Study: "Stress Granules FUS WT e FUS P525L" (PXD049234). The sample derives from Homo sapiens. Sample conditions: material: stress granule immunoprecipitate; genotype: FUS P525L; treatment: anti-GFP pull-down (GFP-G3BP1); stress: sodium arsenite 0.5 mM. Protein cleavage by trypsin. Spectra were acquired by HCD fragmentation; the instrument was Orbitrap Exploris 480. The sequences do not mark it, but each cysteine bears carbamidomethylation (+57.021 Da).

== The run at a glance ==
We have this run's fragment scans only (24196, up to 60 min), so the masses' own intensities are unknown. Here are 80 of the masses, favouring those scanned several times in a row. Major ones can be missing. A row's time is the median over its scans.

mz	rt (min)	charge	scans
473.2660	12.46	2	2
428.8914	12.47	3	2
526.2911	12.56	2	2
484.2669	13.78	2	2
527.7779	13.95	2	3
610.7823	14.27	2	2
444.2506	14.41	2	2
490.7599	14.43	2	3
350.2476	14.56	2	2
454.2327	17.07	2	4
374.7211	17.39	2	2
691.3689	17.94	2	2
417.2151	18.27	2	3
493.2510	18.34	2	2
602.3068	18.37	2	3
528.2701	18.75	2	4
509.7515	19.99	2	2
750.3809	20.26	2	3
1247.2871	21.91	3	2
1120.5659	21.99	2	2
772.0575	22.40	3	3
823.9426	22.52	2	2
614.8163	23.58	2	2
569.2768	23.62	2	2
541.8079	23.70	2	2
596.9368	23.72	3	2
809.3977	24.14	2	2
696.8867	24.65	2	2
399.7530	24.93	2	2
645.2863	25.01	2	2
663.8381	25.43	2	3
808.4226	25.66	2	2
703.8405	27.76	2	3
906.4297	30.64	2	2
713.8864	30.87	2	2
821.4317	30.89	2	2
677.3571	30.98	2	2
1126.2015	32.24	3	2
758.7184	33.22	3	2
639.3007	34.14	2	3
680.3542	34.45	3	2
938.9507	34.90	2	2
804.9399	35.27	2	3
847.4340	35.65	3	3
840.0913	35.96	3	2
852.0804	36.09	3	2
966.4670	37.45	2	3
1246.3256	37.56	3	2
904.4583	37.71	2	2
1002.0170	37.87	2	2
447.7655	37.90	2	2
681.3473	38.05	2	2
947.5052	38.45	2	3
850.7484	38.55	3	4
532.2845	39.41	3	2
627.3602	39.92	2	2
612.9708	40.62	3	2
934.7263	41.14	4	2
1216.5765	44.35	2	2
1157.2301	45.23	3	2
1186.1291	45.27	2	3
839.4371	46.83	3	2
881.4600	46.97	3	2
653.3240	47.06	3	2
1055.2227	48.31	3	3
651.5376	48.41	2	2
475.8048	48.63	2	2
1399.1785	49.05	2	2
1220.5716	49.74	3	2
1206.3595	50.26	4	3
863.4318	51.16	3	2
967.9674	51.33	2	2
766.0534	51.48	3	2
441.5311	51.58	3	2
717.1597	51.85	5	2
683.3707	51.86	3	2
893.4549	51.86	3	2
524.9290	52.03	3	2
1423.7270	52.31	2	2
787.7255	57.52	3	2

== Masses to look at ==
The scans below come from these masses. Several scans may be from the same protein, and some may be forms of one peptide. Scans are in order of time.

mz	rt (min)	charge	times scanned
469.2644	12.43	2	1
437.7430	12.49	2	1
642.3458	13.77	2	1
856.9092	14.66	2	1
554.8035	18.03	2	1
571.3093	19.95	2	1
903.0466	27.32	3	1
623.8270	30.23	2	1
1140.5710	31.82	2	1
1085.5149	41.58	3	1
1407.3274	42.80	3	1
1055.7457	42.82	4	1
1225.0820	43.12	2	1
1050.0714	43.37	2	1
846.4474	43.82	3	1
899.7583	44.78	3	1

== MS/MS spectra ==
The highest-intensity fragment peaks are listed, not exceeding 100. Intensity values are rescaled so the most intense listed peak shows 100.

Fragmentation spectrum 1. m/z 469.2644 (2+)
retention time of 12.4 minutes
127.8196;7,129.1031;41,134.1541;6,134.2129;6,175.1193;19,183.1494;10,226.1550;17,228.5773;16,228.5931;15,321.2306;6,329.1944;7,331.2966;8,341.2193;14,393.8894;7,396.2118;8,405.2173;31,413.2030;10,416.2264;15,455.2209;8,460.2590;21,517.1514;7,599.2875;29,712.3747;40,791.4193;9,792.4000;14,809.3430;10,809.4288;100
Ranked matches:
1) KPLETGHR - 0.98
Source protein: Ubiquitin carboxyl-terminal hydrolase 54 (USP54, Q70EL1)
Peak annotations: 175.1193 y1 +R; 599.2875 y5; 712.3747 y6 +L; 809.4288 y7 +P; 405.2173 y7++; 226.1550 b2 +KP; 791.4193 y7-H2O; 792.4000 y7-NH3; 396.2118 y7-H2O++; 321.2306 b3-H2O; 460.2590 precursor-H2O++

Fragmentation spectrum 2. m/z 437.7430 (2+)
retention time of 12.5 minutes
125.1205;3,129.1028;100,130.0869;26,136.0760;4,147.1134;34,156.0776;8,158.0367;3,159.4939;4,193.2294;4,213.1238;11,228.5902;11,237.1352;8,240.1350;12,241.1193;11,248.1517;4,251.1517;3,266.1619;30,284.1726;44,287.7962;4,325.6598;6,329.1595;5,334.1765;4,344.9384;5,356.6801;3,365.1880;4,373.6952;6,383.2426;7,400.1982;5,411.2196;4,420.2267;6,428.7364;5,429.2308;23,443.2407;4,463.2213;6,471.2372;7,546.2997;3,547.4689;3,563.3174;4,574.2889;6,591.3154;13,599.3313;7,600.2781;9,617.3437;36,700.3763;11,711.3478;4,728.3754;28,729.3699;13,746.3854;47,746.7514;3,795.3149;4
Ranked matches:
1) KEAYVHK - 0.99
Source protein: Protein mago nashi homolog 2 (MAGOHB, Q96A72) (or a close relative)
Peak annotations: 147.1134 y1 +K; 284.1726 y2 +H; 383.2426 y3 +V; 546.2997 y4 +Y; 617.3437 y5 +A; 746.3854 y6 +E; 373.6952 y6++; 591.3154 b5; 728.3754 b6 +H; 129.1028 y1-H2O; 130.0869 y1-NH3; 266.1619 y2-H2O; 240.1350 b2-H2O; 241.1193 b2-NH3; 574.2889 b5-NH3; 711.3478 b6-NH3; 563.3174 a5; 700.3763 a6; 428.7364 precursor-H2O++; 429.2308 precursor-NH3++; 237.1352 internal-VH; 334.1765 internal-AYV; 400.1982 internal-YVH; 463.2213 internal-EAYV; 471.2372 internal-AYVH; 136.0760 immonium Y

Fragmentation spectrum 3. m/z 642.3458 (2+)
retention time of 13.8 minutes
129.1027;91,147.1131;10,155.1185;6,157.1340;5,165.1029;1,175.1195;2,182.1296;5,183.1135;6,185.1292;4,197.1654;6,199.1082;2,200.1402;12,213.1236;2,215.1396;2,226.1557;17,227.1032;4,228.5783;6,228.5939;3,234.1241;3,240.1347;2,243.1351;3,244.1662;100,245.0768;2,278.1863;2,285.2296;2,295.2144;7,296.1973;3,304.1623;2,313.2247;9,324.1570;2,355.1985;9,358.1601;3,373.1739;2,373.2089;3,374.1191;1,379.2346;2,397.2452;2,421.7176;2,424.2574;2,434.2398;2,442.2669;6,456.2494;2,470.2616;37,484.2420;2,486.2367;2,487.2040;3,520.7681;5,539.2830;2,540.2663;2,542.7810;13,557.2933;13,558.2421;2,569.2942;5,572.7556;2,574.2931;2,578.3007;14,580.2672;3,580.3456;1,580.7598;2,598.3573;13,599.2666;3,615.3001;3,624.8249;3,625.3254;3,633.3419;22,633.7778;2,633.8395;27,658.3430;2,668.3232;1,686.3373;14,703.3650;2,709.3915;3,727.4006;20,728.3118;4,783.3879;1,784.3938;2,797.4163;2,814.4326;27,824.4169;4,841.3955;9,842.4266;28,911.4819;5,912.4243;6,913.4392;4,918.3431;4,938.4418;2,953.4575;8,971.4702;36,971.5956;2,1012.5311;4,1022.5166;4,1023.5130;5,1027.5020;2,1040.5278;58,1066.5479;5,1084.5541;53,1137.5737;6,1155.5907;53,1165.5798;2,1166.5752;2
Ranked matches:
1) KALEDEKPEPK - 0.99
Source protein: Centrosomal protein of 78 kDa (CEP78, Q5JTW2)
Peak annotations: 147.1131 y1 +K; 244.1662 y2 +P; 373.2089 y3 +E; 470.2616 y4 +P; 598.3573 y5 +K; 727.4006 y6 +E; 842.4266 y7 +D; 421.7176 y7++; 971.4702 y8 +E; 486.2367 y8++; 1084.5541 y9 +L; 542.7810 y9++; 1155.5907 y10 +A; 578.3007 y10++; 200.1402 b2 +KA; 313.2247 b3 +L; 442.2669 b4 +E; 557.2933 b5 +D; 686.3373 b6 +E; 814.4326 b7 +K; 911.4819 b8 +P; 456.2494 b8++; 1040.5278 b9 +E; 520.7681 b9++; 1137.5737 b10 +P; 569.2942 b10++; 129.1027 y1-H2O; 226.1557 y2-H2O; 355.1985 y3-H2O; 580.3456 y5-H2O; 709.3915 y6-H2O; 824.4169 y7-H2O; 953.4575 y8-H2O; 1066.5479 y9-H2O; 182.1296 b2-H2O; 183.1135 b2-NH3; 295.2144 b3-H2O; 296.1973 b3-NH3; 424.2574 b4-H2O; 539.2830 b5-H2O; 540.2663 b5-NH3; 668.3232 b6-H2O; 1022.5166 b9-H2O; 285.2296 a3; 658.3430 a6; 1012.5311 a9; 633.3419 precursor-H2O++; 633.8395 precursor-NH3++; 157.1340 internal-AL-CO; 185.1292 internal-AL; 199.1082 internal-PE-CO; 215.1396 internal-LE-CO; 227.1032 internal-PE; 243.1351 internal-LE; 245.0768 internal-ED; 324.1570 internal-PEP; 358.1601 internal-LED; 373.1739 internal-DEK; 374.1191 internal-EDE; 484.2420 internal-EKPE; 487.2040 internal-LEDE

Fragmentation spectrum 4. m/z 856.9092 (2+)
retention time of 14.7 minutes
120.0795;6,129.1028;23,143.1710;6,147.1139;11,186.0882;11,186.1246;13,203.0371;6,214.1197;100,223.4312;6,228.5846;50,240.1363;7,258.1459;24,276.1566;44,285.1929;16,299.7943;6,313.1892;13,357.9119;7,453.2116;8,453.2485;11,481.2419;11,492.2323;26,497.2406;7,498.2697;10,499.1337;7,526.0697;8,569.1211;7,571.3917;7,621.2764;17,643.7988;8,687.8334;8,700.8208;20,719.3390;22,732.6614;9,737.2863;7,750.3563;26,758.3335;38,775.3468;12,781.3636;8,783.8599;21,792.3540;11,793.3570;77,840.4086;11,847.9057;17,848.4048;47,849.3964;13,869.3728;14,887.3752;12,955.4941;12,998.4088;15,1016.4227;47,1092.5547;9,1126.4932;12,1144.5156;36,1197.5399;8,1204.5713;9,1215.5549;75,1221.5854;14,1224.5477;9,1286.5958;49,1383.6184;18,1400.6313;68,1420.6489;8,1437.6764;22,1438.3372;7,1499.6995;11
Ranked matches:
1) GGVVNAAKEEHETDEK - 0.99
Source protein: U2 snRNP-associated SURP motif-containing protein (U2SURP, O15042)
Peak annotations: 147.1139 y1 +K; 276.1566 y2 +E; 492.2323 y4 +TD; 621.2764 y5 +E; 758.3335 y6 +H; 887.3752 y7 +E; 1016.4227 y8 +E; 1144.5156 y9 +K; 1215.5549 y10 +A; 1286.5958 y11 +A; 643.7988 y11++; 1400.6313 y12 +N; 700.8208 y12++; 1499.6995 y13 +V; 750.3563 y13++; 214.1197 b3 +GGV; 313.1892 b4 +V; 498.2697 b6 +NA; 955.4941 b10; 1092.5547 b11 +H; 1221.5854 b12 +E; 1437.6764 b14 +TD; 719.3390 b14++; 783.8599 b15++ +E; 129.1028 y1-H2O; 258.1459 y2-H2O; 869.3728 y7-H2O; 998.4088 y8-H2O; 1197.5399 y10-H2O; 1383.6184 y12-NH3; 481.2419 b6-NH3; 1204.5713 b12-NH3; 1420.6489 b14-NH3; 775.3468 b15-NH3++; 186.1246 a3; 285.1929 a4; 847.9057 precursor-H2O++; 848.4048 precursor-NH3++; 186.0882 internal-NA

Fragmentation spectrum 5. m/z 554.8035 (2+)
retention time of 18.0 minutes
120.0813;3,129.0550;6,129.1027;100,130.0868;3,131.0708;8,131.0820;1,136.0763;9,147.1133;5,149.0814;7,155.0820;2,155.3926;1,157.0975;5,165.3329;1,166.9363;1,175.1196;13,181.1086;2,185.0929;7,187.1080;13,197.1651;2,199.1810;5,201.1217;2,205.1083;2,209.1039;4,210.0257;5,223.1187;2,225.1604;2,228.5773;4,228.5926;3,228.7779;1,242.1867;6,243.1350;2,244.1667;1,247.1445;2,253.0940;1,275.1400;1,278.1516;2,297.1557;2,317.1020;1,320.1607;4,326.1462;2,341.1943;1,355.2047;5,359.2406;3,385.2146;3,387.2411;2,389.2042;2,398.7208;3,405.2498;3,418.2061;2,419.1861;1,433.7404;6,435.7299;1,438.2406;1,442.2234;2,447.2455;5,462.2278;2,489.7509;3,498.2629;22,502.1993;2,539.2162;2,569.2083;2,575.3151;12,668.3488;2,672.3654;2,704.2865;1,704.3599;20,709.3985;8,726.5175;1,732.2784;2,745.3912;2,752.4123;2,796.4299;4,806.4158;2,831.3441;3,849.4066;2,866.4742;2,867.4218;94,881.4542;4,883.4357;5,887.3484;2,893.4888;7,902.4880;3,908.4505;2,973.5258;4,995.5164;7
Ranked matches:
1) IKYESEIAR - 0.98
Source protein: Centrosomal protein of 83 kDa (CEP83, Q9Y592)
Peak annotations: 175.1196 y1 +R; 359.2406 y3 +IA; 575.3151 y5 +SE; 704.3599 y6 +E; 867.4218 y7 +Y; 995.5164 y8 +K; 498.2629 y8++; 242.1867 b2 +IK; 405.2498 b3 +Y; 849.4066 y7-H2O; 489.7509 y8-NH3++; 225.1604 b2-NH3; 387.2411 b3-H2O; 136.0763 immonium Y

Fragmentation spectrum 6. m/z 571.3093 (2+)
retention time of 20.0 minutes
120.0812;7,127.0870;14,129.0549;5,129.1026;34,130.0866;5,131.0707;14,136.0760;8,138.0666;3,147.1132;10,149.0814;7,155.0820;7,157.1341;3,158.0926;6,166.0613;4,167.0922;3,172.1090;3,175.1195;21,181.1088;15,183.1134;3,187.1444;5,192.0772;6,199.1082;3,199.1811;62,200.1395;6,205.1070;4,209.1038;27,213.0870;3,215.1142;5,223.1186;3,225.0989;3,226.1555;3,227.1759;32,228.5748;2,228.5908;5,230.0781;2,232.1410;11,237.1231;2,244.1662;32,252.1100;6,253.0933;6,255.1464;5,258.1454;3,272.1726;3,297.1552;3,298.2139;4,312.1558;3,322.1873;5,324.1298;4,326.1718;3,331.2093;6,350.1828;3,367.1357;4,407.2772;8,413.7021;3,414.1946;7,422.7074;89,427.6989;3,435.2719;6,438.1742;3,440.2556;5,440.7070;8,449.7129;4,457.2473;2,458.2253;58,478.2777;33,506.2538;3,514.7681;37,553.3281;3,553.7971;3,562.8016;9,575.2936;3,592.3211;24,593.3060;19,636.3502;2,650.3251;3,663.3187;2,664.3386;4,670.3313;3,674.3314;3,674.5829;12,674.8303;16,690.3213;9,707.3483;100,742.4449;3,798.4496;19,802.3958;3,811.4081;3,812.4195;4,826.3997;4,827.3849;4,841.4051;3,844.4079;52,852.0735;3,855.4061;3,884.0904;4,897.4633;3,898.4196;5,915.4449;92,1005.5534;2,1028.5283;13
Ranked matches:
1) ILAHN[+0.9840]NFVGR - 0.50
2) ILAHNN[+0.9840]FVGR - 0.50
Localization is not certain.
Source protein: Insulin-like growth factor 2 mRNA-binding protein 1 (IGF2BP1, Q9NZI8) (or a close relative)
Peak annotations (best match): 175.1195 y1 +R; 232.1410 y2 +G; 331.2093 y3 +V; 478.2777 y4 +F; 592.3211 y5 +N; 707.3483 y6 +N[+0.9840]; 844.4079 y7 +H; 422.7074 y7++; 915.4449 y8 +A; 458.2253 y8++; 1028.5283 y9 +L; 514.7681 y9++; 227.1759 b2 +IL; 298.2139 b3 +A; 435.2719 b4 +H; 664.3386 b6 +N[+0.9840]N; 811.4081 b7 +F; 158.0926 y1-NH3; 215.1142 y2-NH3; 575.2936 y5-NH3; 690.3213 y6-NH3; 827.3849 y7-NH3; 414.1946 y7-NH3++; 898.4196 y8-NH3; 449.7129 y8-NH3++; 506.2538 y9-NH3++; 199.1811 a2; 407.2772 a4; 636.3502 a6; 562.8016 precursor-NH3++; 181.1088 internal-AH-CO; 209.1038 internal-AH; 225.0989 internal-HN[+0.9840]-CO; 230.0781 internal-N[+0.9840]N; 253.0933 internal-HN[+0.9840]; 322.1873 internal-LAH; 324.1298 internal-AHN[+0.9840]; 367.1357 internal-HN[+0.9840]N; 438.1742 internal-AHN[+0.9840]N; 120.0812 immonium F

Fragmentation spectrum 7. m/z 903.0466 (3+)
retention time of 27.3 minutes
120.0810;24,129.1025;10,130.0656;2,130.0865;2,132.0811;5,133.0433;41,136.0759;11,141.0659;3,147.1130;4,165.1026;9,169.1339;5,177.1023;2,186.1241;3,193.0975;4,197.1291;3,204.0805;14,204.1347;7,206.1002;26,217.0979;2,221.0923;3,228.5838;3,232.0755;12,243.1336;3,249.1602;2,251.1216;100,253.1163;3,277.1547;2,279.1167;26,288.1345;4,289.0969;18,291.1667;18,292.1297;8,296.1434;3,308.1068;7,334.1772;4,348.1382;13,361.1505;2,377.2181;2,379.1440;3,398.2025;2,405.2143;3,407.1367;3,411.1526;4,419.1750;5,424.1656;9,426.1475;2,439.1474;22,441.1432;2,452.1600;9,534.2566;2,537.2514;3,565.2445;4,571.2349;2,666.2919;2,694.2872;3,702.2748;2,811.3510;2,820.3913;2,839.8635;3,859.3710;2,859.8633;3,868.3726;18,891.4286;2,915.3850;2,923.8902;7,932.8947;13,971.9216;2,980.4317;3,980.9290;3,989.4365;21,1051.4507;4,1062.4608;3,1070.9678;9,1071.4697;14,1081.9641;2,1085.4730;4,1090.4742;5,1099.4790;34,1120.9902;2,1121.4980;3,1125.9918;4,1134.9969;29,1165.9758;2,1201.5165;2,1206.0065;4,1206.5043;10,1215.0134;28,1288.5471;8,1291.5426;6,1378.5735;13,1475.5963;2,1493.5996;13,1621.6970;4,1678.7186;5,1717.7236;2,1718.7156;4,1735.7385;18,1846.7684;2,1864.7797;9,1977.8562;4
Ranked matches: none found

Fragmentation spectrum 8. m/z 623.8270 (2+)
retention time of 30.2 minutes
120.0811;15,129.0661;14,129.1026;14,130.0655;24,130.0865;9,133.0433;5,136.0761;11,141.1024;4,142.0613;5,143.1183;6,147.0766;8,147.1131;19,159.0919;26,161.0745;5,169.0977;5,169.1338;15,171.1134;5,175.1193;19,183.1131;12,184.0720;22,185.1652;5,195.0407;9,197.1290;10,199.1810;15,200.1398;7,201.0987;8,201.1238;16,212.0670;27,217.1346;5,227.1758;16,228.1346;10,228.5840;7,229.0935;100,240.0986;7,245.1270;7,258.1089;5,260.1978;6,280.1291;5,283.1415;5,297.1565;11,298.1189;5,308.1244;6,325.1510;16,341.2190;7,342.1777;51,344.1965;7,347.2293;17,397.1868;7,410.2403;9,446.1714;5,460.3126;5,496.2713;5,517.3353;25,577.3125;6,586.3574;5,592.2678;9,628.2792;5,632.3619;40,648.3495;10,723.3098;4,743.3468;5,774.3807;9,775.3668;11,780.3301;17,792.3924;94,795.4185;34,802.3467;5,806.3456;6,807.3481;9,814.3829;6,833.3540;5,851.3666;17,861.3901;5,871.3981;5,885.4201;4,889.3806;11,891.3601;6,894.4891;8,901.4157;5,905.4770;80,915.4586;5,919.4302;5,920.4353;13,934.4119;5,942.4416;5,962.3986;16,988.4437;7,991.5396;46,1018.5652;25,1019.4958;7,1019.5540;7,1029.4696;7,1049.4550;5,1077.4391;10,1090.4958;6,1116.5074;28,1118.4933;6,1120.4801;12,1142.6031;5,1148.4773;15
Ranked matches:
1) NNLLCN[+0.9840]GLSLK - 0.99
Source protein: Exonuclease 3'-5' domain-containing protein 2 (EXD2, Q9NVH0)
Peak annotations: 147.1131 y1 +K; 260.1978 y2 +L; 347.2293 y3 +S; 460.3126 y4 +L; 517.3353 y5 +G; 632.3619 y6 +N[+0.9840]; 792.3924 y7 +C; 905.4770 y8 +L; 1018.5652 y9 +L; 229.0935 b2 +NN; 342.1777 b3 +L; 129.1026 y1-H2O; 130.0865 y1-NH3; 774.3807 y7-H2O; 775.3668 y7-NH3; 212.0670 b2-NH3; 325.1510 b3-NH3; 201.0987 a2; 143.1183 internal-GL-CO; 171.1134 internal-GL; 183.1131 internal-LS-H2O; 199.1810 internal-LL-CO; 200.1398 internal-NL-CO; 201.1238 internal-LS; 227.1758 internal-LL; 228.1346 internal-NL; 341.2190 internal-NLL; 446.1714 internal-LCN[+0.9840]G; 133.0433 immonium C(cam)

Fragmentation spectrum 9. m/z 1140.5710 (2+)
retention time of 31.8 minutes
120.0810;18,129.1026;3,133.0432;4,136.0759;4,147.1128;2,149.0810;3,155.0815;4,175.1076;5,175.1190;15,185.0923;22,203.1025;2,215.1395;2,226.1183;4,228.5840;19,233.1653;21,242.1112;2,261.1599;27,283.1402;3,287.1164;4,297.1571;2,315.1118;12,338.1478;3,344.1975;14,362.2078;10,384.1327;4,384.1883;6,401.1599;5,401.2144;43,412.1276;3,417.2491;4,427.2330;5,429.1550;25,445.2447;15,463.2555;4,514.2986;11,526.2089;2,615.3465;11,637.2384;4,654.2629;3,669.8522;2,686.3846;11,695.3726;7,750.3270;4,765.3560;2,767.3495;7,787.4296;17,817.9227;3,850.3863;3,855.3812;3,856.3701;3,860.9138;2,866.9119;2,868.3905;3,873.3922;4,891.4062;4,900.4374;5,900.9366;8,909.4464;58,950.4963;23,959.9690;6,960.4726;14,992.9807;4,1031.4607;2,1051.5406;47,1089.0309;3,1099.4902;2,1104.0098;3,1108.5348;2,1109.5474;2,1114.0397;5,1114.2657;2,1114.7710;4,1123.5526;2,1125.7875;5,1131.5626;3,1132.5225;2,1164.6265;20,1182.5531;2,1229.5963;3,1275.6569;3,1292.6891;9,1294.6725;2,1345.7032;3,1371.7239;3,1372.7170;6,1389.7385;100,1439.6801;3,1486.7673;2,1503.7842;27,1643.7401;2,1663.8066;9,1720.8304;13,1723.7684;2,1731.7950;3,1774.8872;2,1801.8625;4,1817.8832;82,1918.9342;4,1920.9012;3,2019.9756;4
Ranked matches:
1) FLTTPGCNPQLTYTATLPER - 0.99
Source protein: Ubiquitin carboxyl-terminal hydrolase 54 (USP54, Q70EL1)
Peak annotations: 175.1190 y1 +R; 401.2144 y3 +PE; 514.2986 y4 +L; 615.3465 y5 +T; 686.3846 y6 +A; 787.4296 y7 +T; 950.4963 y8 +Y; 1051.5406 y9 +T; 1164.6265 y10 +L; 1292.6891 y11 +Q; 1389.7385 y12 +P; 695.3726 y12++; 1503.7842 y13 +N; 1663.8066 y14 +C; 1720.8304 y15 +G; 860.9138 y15++; 1817.8832 y16 +P; 909.4464 y16++; 1918.9342 y17 +T; 959.9690 y17++; 2019.9756 y18 +T; 261.1599 b2 +FL; 362.2078 b3 +T; 463.2555 b4 +T; 891.4062 b8; 1229.5963 b11 +PQL; 384.1883 y3-NH3; 1275.6569 y11-NH3; 1371.7239 y12-H2O; 1372.7170 y12-NH3; 1486.7673 y13-NH3; 900.4374 y16-H2O++; 900.9366 y16-NH3++; 344.1975 b3-H2O; 445.2447 b4-H2O; 873.3922 b8-H2O; 1099.4902 b10-NH3; 233.1653 a2; 1131.5626 precursor-H2O++; 155.0815 internal-PG; 175.1076 internal-TT-CO; 185.0923 internal-TT-H2O; 203.1025 internal-TT; 215.1395 internal-LT; 226.1183 internal-PQ; 315.1118 internal-PGC; 429.1550 internal-PGCN; 526.2089 internal-PGCNP; 654.2629 internal-PGCNPQ; 120.0810 immonium F; 133.0432 immonium C(cam); 136.0759 immonium Y; 960.4726 y17++ 13C

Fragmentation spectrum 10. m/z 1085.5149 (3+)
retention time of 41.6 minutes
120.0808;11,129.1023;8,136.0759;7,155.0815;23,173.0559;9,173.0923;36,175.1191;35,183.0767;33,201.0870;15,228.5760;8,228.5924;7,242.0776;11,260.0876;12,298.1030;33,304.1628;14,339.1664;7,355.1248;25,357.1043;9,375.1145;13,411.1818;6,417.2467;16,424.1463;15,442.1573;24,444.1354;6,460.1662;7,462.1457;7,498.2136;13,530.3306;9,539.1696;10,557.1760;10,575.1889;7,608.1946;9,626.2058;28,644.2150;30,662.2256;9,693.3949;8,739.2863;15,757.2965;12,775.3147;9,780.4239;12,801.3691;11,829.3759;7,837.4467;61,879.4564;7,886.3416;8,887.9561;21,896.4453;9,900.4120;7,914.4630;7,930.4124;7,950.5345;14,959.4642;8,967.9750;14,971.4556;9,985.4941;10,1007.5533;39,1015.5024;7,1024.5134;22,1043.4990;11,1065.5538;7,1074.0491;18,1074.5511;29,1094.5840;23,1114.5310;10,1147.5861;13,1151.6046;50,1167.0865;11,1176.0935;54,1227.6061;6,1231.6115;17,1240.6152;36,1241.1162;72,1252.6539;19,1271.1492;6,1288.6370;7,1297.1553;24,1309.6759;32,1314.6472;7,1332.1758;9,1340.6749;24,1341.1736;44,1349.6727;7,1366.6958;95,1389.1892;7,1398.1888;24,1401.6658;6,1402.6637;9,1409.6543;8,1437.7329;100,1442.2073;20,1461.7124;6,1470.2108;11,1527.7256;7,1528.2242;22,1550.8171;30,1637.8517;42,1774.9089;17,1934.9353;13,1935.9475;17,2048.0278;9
Ranked matches:
1) EADGSDSLEGFVLCHSIAGGTGSGLGSYLLER - 0.99
Source protein: Tubulin gamma-1 chain (TUBG1, P23258) (or a close relative)
Peak annotations: 175.1191 y1 +R; 304.1628 y2 +E; 417.2467 y3 +L; 530.3306 y4 +L; 693.3949 y5 +Y; 780.4239 y6 +S; 837.4467 y7 +G; 950.5345 y8 +L; 1007.5533 y9 +G; 1094.5840 y10 +S; 1151.6046 y11 +G; 1252.6539 y12 +T; 1309.6759 y13 +G; 1366.6958 y14 +G; 1437.7329 y15 +A; 1550.8171 y16 +I; 1637.8517 y17 +S; 1774.9089 y18 +H; 887.9561 y18++; 1934.9353 y19 +C; 967.9750 y19++; 2048.0278 y20 +L; 1024.5134 y20++; 1074.0491 y21++ +V; 1147.5861 y22++ +F; 1176.0935 y23++ +G; 1240.6152 y24++ +E; 1297.1553 y25++ +L; 1340.6749 y26++ +S; 1398.1888 y27++ +D; 1470.2108 y29++ +GS; 1527.7256 y30++ +D; 201.0870 b2 +EA; 460.1662 b5 +DGS; 575.1889 b6 +D; 662.2256 b7 +S; 775.3147 b8 +L; 1349.6727 y14-NH3; 959.4642 y19-NH3++; 1015.5024 y20-H2O++; 1167.0865 y23-H2O++; 1231.6115 y24-H2O++; 1288.6370 y25-NH3++; 1389.1892 y27-H2O++; 1461.7124 y29-NH3++; 183.0767 b2-H2O; 298.1030 b3-H2O; 355.1248 b4-H2O; 442.1573 b5-H2O; 644.2150 b7-H2O; 757.2965 b8-H2O; 886.3416 b9-H2O; 173.0923 a2; 173.0559 internal-DG; 242.0776 internal-DGS-H2O; 260.0876 internal-DGS; 375.1145 internal-DGSD; 411.1818 internal-LCH; 498.2136 internal-LCHS; 120.0808 immonium F; 136.0759 immonium Y; 1074.5511 y21++ 13C; 1241.1162 y24++ 13C; 1341.1736 y26++ 13C; 1528.2242 y30++ 13C; 1935.9475 y19 13C

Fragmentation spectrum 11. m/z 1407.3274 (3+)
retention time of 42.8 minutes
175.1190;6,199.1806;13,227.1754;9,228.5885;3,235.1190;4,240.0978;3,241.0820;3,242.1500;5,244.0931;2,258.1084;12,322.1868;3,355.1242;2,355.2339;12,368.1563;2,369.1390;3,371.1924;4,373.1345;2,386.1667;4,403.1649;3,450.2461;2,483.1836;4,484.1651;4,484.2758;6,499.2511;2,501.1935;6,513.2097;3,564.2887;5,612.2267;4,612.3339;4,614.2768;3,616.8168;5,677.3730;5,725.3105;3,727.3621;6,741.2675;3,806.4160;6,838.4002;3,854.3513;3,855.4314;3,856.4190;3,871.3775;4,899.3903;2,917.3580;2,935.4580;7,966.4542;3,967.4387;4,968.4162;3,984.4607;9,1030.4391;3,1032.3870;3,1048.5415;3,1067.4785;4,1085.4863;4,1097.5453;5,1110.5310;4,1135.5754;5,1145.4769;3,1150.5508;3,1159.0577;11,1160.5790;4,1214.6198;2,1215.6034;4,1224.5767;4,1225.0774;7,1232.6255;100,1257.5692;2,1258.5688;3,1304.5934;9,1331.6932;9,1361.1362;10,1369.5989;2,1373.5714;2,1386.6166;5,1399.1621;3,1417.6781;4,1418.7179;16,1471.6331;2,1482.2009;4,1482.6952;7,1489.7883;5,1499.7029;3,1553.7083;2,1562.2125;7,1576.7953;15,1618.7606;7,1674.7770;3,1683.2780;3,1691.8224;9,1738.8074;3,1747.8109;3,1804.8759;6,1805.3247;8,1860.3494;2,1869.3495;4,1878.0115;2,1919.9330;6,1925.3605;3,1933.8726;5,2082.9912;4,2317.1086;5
Ranked matches:
1) LLQEQDQELCEILCMPHYDIDSASVPSLEELNQFR - 0.99
Source protein: Protein regulator of cytokinesis 1 (PRC1, O43663)
Peak annotations: 175.1190 y1 +R; 322.1868 y2 +F; 450.2461 y3 +Q; 564.2887 y4 +N; 677.3730 y5 +L; 806.4160 y6 +E; 935.4580 y7 +E; 1048.5415 y8 +L; 1135.5754 y9 +S; 1232.6255 y10 +P; 616.8168 y10++; 1331.6932 y11 +V; 1418.7179 y12 +S; 1576.7953 y14 +SA; 1691.8224 y15 +D; 1919.9330 y17 +DI; 2082.9912 y18 +Y; 1110.5310 y19++ +H; 2317.1086 y20 +P; 1159.0577 y20++; 1224.5767 y21++ +M; 1304.5934 y22++ +C; 1361.1362 y23++ +L; 1417.6781 y24++ +I; 1482.2009 y25++ +E; 1562.2125 y26++ +C; 1618.7606 y27++ +L; 1683.2780 y28++ +E; 227.1754 b2 +LL; 355.2339 b3 +Q; 484.2758 b4 +E; 612.3339 b5 +Q; 727.3621 b6 +D; 984.4607 b8 +QE; 1097.5453 b9 +L; 1257.5692 b10 +C; 1386.6166 b11 +E; 1499.7029 b12 +I; 1214.6198 y10-H2O; 1215.6034 y10-NH3; 1150.5508 y20-NH3++; 1553.7083 y26-NH3++; 1738.8074 y29-NH3++; 1860.3494 y31-NH3++; 838.4002 b7-NH3; 966.4542 b8-H2O; 967.4387 b8-NH3; 1369.5989 b11-NH3; 199.1806 a2; 235.1190 internal-PH; 240.0978 internal-QE-H2O; 242.1500 internal-LQ; 244.0931 internal-QD; 258.1084 internal-QE; 355.1242 internal-EQD-H2O; 368.1563 internal-QEQ-H2O; 371.1924 internal-LQE; 373.1345 internal-EQD; 386.1667 internal-QEQ; 403.1649 internal-ELC; 499.2511 internal-LQEQ; 501.1935 internal-QEQD; 513.2097 internal-PHYD; 1225.0774 y21++ 13C; 1258.5688 b10 13C; 1482.6952 y25++ 13C

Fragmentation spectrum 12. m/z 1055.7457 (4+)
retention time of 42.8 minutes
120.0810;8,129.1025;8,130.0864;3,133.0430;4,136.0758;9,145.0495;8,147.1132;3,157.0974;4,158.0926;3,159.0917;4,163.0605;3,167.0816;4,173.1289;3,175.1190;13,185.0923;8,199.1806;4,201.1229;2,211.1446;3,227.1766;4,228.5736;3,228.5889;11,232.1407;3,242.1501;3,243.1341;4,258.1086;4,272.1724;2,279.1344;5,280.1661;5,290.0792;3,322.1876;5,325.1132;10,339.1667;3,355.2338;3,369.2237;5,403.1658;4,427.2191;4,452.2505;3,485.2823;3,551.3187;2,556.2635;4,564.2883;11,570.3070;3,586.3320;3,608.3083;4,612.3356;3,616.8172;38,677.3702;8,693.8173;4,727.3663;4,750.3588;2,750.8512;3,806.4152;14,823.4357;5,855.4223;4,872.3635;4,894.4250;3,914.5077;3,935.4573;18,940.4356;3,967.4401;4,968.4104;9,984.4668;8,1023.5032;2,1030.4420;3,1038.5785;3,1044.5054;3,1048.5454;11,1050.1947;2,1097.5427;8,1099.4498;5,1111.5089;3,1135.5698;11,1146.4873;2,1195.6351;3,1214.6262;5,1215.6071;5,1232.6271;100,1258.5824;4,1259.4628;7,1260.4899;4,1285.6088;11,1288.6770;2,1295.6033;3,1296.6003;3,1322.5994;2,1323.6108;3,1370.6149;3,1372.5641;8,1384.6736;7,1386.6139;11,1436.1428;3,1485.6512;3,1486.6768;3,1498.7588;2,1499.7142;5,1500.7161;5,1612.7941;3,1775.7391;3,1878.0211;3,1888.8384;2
Same neutral mass as scan 11, in a different charge state and at about the same time. Shared peaks include that scan's y4, y5, y6, y7, y8, y9, y10 and y10++.
Ranked matches:
1) LLQEQDQELCEILCMPHYDIDSASVPSLEELNQFR - 0.99
Source protein: Protein regulator of cytokinesis 1 (PRC1, O43663)
Peak annotations: 175.1190 y1 +R; 322.1876 y2 +F; 564.2883 y4 +NQ; 677.3702 y5 +L; 806.4152 y6 +E; 935.4573 y7 +E; 1048.5454 y8 +L; 1135.5698 y9 +S; 1232.6271 y10 +P; 616.8172 y10++; 227.1766 b2 +LL; 355.2338 b3 +Q; 612.3356 b5 +EQ; 727.3663 b6 +D; 855.4223 b7 +Q; 984.4668 b8 +E; 1097.5427 b9 +L; 1386.6139 b11 +CE; 1499.7142 b12 +I; 1612.7941 b13 +L; 1322.5994 b21++; 158.0926 y1-NH3; 1214.6262 y10-H2O; 1215.6071 y10-NH3; 608.3083 y10-NH3++; 1295.6033 y22-H2O++; 967.4401 b8-NH3; 1436.1428 b24-H2O++; 1485.6512 b25-H2O++; 199.1806 a2; 157.0974 internal-PS-CO; 167.0816 internal-PS-H2O; 173.1289 internal-SL-CO; 185.0923 internal-PS; 201.1229 internal-SL; 242.1501 internal-LQ; 243.1341 internal-EL; 258.1086 internal-QE; 290.0792 internal-CE; 403.1658 internal-ELC; 427.2191 internal-PSLE; 556.2635 internal-PSLEE; 120.0810 immonium F; 133.0430 immonium C(cam); 136.0758 immonium Y; 1500.7161 b12 13C

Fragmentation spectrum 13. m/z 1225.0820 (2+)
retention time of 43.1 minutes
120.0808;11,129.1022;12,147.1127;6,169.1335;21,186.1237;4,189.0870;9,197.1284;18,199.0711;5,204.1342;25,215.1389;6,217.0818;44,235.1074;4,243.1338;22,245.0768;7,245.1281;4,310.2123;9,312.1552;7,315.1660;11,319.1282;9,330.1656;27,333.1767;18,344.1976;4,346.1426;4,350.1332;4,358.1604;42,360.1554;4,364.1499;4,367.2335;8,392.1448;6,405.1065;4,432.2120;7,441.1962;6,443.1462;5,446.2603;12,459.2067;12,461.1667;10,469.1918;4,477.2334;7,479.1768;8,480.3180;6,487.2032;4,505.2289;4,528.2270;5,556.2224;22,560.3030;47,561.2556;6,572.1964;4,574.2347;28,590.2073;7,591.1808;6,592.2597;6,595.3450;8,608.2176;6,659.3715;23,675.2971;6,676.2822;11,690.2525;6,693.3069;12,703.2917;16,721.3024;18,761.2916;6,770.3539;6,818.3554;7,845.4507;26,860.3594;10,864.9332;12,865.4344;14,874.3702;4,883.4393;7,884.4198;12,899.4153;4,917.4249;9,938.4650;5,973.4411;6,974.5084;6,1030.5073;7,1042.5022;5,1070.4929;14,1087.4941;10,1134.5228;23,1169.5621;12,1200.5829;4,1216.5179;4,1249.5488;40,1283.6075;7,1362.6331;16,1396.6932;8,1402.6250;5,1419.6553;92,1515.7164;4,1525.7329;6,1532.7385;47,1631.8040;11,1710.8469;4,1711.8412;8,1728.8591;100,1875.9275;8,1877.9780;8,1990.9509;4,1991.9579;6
Ranked matches:
1) SELEDFPVLGIDCEWVNLEGK - 0.99
Source protein: Exonuclease 3'-5' domain-containing protein 2 (EXD2, Q9NVH0)
Peak annotations: 147.1127 y1 +K; 204.1342 y2 +G; 333.1767 y3 +E; 446.2603 y4 +L; 560.3030 y5 +N; 659.3715 y6 +V; 845.4507 y7 +W; 1134.5228 y9 +CE; 1249.5488 y10 +D; 1362.6331 y11 +I; 1419.6553 y12 +G; 1532.7385 y13 +L; 1631.8040 y14 +V; 1728.8591 y15 +P; 864.9332 y15++; 1875.9275 y16 +F; 938.4650 y16++; 1990.9509 y17 +D; 217.0818 b2 +SE; 330.1656 b3 +L; 459.2067 b4 +E; 574.2347 b5 +D; 721.3024 b6 +F; 818.3554 b7 +P; 917.4249 b8 +V; 1030.5073 b9 +L; 129.1022 y1-H2O; 186.1237 y2-H2O; 315.1660 y3-H2O; 1402.6250 y12-NH3; 1515.7164 y13-NH3; 1710.8469 y15-H2O; 1711.8412 y15-NH3; 199.0711 b2-H2O; 312.1552 b3-H2O; 441.1962 b4-H2O; 556.2224 b5-H2O; 703.2917 b6-H2O; 899.4153 b8-H2O; 189.0870 a2; 693.3069 a6; 169.1335 internal-PV-CO; 197.1284 internal-PV; 215.1389 internal-EL-CO; 243.1338 internal-EL; 245.0768 internal-ED; 245.1281 internal-FP; 310.2123 internal-PVL; 344.1976 internal-FPV; 358.1604 internal-LED; 360.1554 internal-DFP; 367.2335 internal-PVLG; 392.1448 internal-EDF; 405.1065 internal-DCE; 480.3180 internal-PVLGI; 487.2032 internal-ELED; 505.2289 internal-LEDF; 595.3450 internal-PVLGID; 120.0808 immonium F; 865.4344 y15++ 13C; 1991.9579 y17 13C

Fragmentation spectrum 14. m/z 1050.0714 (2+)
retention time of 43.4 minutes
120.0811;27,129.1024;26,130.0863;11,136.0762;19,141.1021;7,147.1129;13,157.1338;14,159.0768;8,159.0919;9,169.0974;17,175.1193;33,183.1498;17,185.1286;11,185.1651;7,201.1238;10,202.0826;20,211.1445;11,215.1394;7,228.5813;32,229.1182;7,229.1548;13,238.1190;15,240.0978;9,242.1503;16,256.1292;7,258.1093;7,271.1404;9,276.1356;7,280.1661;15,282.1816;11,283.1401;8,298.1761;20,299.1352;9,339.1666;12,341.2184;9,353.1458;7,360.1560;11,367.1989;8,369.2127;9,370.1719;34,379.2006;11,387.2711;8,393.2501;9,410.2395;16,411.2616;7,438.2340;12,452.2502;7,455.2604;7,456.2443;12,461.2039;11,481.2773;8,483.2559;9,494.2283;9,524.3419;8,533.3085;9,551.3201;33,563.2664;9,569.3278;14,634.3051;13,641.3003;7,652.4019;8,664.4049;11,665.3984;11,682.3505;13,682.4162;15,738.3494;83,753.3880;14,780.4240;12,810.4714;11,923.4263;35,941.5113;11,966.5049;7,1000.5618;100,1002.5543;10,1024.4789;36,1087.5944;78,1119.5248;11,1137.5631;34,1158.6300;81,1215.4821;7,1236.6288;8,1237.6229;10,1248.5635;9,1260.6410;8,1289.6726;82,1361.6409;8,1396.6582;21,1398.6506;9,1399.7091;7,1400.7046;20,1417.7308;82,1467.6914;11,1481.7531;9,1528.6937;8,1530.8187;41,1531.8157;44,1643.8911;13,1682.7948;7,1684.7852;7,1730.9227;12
Ranked matches:
1) ASPLSLLQMASPSGLCVLVR - 0.99
Source protein: Exonuclease 3'-5' domain-containing protein 2 (EXD2, Q9NVH0)
Peak annotations: 175.1193 y1 +R; 387.2711 y3 +LV; 1000.5618 y9; 1087.5944 y10 +S; 1158.6300 y11 +A; 1289.6726 y12 +M; 1417.7308 y13 +Q; 1530.8187 y14 +L; 1643.8911 y15 +L; 1730.9227 y16 +S; 159.0768 b2 +AS; 256.1292 b3 +P; 369.2127 b4 +L; 456.2443 b5 +S; 569.3278 b6 +L; 682.4162 b7 +L; 810.4714 b8 +Q; 941.5113 b9 +M; 1399.7091 y13-H2O; 1400.7046 y13-NH3; 238.1190 b3-H2O; 438.2340 b5-H2O; 551.3201 b6-H2O; 664.4049 b7-H2O; 341.2184 a4; 183.1498 internal-PL-CO; 201.1238 internal-LS; 211.1445 internal-PL; 242.1503 internal-LQ; 280.1661 internal-SPL-H2O; 298.1761 internal-SPL; 411.2616 internal-PLSL; 524.3419 internal-PLSLL; 652.4019 internal-PLSLLQ; 1531.8157 y14 13C

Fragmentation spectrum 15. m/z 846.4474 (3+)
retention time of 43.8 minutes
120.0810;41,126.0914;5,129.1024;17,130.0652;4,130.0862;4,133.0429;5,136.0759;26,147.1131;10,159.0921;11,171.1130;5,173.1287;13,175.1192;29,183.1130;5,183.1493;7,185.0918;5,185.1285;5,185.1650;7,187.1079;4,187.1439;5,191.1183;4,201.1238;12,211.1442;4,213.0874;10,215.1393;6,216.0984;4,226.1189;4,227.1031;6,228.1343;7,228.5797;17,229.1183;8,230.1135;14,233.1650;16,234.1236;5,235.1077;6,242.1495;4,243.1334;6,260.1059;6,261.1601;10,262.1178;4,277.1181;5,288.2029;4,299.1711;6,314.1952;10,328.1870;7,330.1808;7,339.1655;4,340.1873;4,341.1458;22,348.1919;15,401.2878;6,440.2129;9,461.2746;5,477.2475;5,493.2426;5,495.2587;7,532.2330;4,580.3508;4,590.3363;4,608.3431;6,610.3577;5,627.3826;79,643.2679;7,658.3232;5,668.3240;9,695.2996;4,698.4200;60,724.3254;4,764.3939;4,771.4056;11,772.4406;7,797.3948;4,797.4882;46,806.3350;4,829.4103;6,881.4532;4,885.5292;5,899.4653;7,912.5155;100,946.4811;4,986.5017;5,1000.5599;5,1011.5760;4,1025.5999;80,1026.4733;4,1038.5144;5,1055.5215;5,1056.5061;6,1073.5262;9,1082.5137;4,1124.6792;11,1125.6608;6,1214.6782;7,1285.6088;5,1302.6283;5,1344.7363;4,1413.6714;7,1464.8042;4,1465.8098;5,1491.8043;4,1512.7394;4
Ranked matches:
1) LFSFLYQSSPDQVIDVAPELLR - 0.99
Source protein: Importin-4 (IPO4, Q8TEX9)
Peak annotations: 175.1192 y1 +R; 288.2029 y2 +L; 401.2878 y3 +L; 627.3826 y5 +PE; 314.1952 y5++; 698.4200 y6 +A; 797.4882 y7 +V; 912.5155 y8 +D; 1025.5999 y9 +I; 1464.8042 y13; 261.1601 b2 +LF; 348.1919 b3 +S; 495.2587 b4 +F; 608.3431 b5 +L; 771.4056 b6 +Y; 899.4653 b7 +Q; 986.5017 b8 +S; 1073.5262 b9 +S; 1285.6088 b11 +PD; 1413.6714 b12 +Q; 1512.7394 b13 +V; 610.3577 y5-NH3; 330.1808 b3-H2O; 477.2475 b4-H2O; 590.3363 b5-H2O; 881.4532 b7-H2O; 1055.5215 b9-H2O; 1056.5061 b9-NH3; 233.1650 a2; 580.3508 a5; 171.1130 internal-VA; 185.0918 internal-SP; 201.1238 internal-ID-CO; 213.0874 internal-PD; 215.1393 internal-EL-CO; 216.0984 internal-QS; 227.1031 internal-PE; 228.1343 internal-QV; 229.1183 internal-ID; 235.1077 internal-FS; 243.1334 internal-EL; 328.1870 internal-VID; 340.1873 internal-PEL; 341.1458 internal-PDQ; 440.2129 internal-PDQV; 668.3240 internal-PDQVID; 120.0810 immonium F; 136.0759 immonium Y; 1465.8098 y13 13C

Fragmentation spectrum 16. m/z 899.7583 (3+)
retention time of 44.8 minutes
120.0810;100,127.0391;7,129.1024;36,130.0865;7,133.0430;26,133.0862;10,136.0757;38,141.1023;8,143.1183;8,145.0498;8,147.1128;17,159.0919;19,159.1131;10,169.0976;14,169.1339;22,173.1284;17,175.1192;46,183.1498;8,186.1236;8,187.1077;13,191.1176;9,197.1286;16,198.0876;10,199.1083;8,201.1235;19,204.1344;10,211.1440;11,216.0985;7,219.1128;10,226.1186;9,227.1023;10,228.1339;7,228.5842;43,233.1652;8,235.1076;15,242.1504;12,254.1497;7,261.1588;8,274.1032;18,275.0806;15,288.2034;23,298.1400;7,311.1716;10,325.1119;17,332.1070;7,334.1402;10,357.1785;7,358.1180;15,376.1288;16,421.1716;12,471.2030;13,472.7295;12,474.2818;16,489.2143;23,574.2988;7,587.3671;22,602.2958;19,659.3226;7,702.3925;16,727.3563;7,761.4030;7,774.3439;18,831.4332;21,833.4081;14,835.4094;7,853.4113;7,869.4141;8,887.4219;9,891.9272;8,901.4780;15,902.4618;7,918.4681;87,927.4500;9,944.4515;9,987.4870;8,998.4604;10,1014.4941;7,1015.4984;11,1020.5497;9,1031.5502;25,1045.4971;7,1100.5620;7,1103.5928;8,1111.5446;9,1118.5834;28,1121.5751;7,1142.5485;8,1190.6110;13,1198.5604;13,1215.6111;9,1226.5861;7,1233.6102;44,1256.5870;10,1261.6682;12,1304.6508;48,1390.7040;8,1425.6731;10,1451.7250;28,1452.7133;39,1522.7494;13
Ranked matches:
1) CNTLIGDLGACAFADSLSEDLWLR - 0.99
Source protein: Centrosomal protein of 78 kDa (CEP78, Q5JTW2)
Peak annotations: 175.1192 y1 +R; 288.2034 y2 +L; 474.2818 y3 +W; 587.3671 y4 +L; 702.3925 y5 +D; 831.4332 y6 +E; 918.4681 y7 +S; 1031.5502 y8 +L; 1118.5834 y9 +S; 1233.6102 y10 +D; 1304.6508 y11 +A; 1451.7250 y12 +F; 1522.7494 y13 +A; 275.0806 b2 +CN; 376.1288 b3 +T; 489.2143 b4 +L; 602.2958 b5 +I; 659.3226 b6 +G; 774.3439 b7 +D; 887.4219 b8 +L; 944.4515 b9 +G; 1215.6111 y10-H2O; 358.1180 b3-H2O; 471.2030 b4-H2O; 869.4141 b8-H2O; 998.4604 b10-NH3; 133.0430 a1; 574.2988 a5; 173.1284 internal-SL-CO; 191.1176 internal-AF-CO; 198.0876 internal-NT-H2O; 201.1235 internal-SL; 216.0985 internal-NT; 219.1128 internal-AF; 242.1504 internal-LGA; 274.1032 internal-ADS; 332.1070 internal-SED; 334.1402 internal-FAD; 357.1785 internal-DLGA; 421.1716 internal-FADS; 120.0810 immonium F; 159.0919 immonium W

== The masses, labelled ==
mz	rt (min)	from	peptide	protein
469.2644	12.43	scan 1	KPLETGHR	USP54
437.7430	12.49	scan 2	KEAYVHK	MAGOHB (or a close relative)
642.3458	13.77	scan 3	KALEDEKPEPK	CEP78
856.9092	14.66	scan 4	GGVVNAAKEEHETDEK	U2SURP
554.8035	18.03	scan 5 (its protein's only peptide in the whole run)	IKYESEIAR	CEP83 (rests on one peptide)
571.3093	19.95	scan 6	ILAHN[+0.9840]NFVGR (site uncertain)	IGF2BP1 (or a close relative)
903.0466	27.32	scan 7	unassigned	-
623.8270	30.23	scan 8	NNLLCN[+0.9840]GLSLK	EXD2
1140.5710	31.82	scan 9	FLTTPGCNPQLTYTATLPER	USP54
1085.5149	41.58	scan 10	EADGSDSLEGFVLCHSIAGGTGSGLGSYLLER	TUBG1 (or a close relative)
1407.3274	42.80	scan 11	LLQEQDQELCEILCMPHYDIDSASVPSLEELNQFR	PRC1
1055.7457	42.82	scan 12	LLQEQDQELCEILCMPHYDIDSASVPSLEELNQFR	PRC1
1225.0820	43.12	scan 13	SELEDFPVLGIDCEWVNLEGK	EXD2
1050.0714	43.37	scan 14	ASPLSLLQMASPSGLCVLVR	EXD2
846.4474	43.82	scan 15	LFSFLYQSSPDQVIDVAPELLR	IPO4
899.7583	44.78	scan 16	CNTLIGDLGACAFADSLSEDLWLR	CEP78

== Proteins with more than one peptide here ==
- Scans 1 and 9: 2 peptides of Ubiquitin carboxyl-terminal hydrolase 54 (USP54, Q70EL1). These scans cover residues 1444-1451 and 1556-1575 of its 1684 residues.
- Scans 3 and 16: 2 peptides of Centrosomal protein of 78 kDa (CEP78, Q5JTW2). These scans cover residues 236-259 and 578-588 of its 689 residues.
- Scans 8, 13 and 14: 3 peptides of Exonuclease 3'-5' domain-containing protein 2 (EXD2, Q9NVH0). These scans cover residues 97-137 and 198-208 of its 621 residues.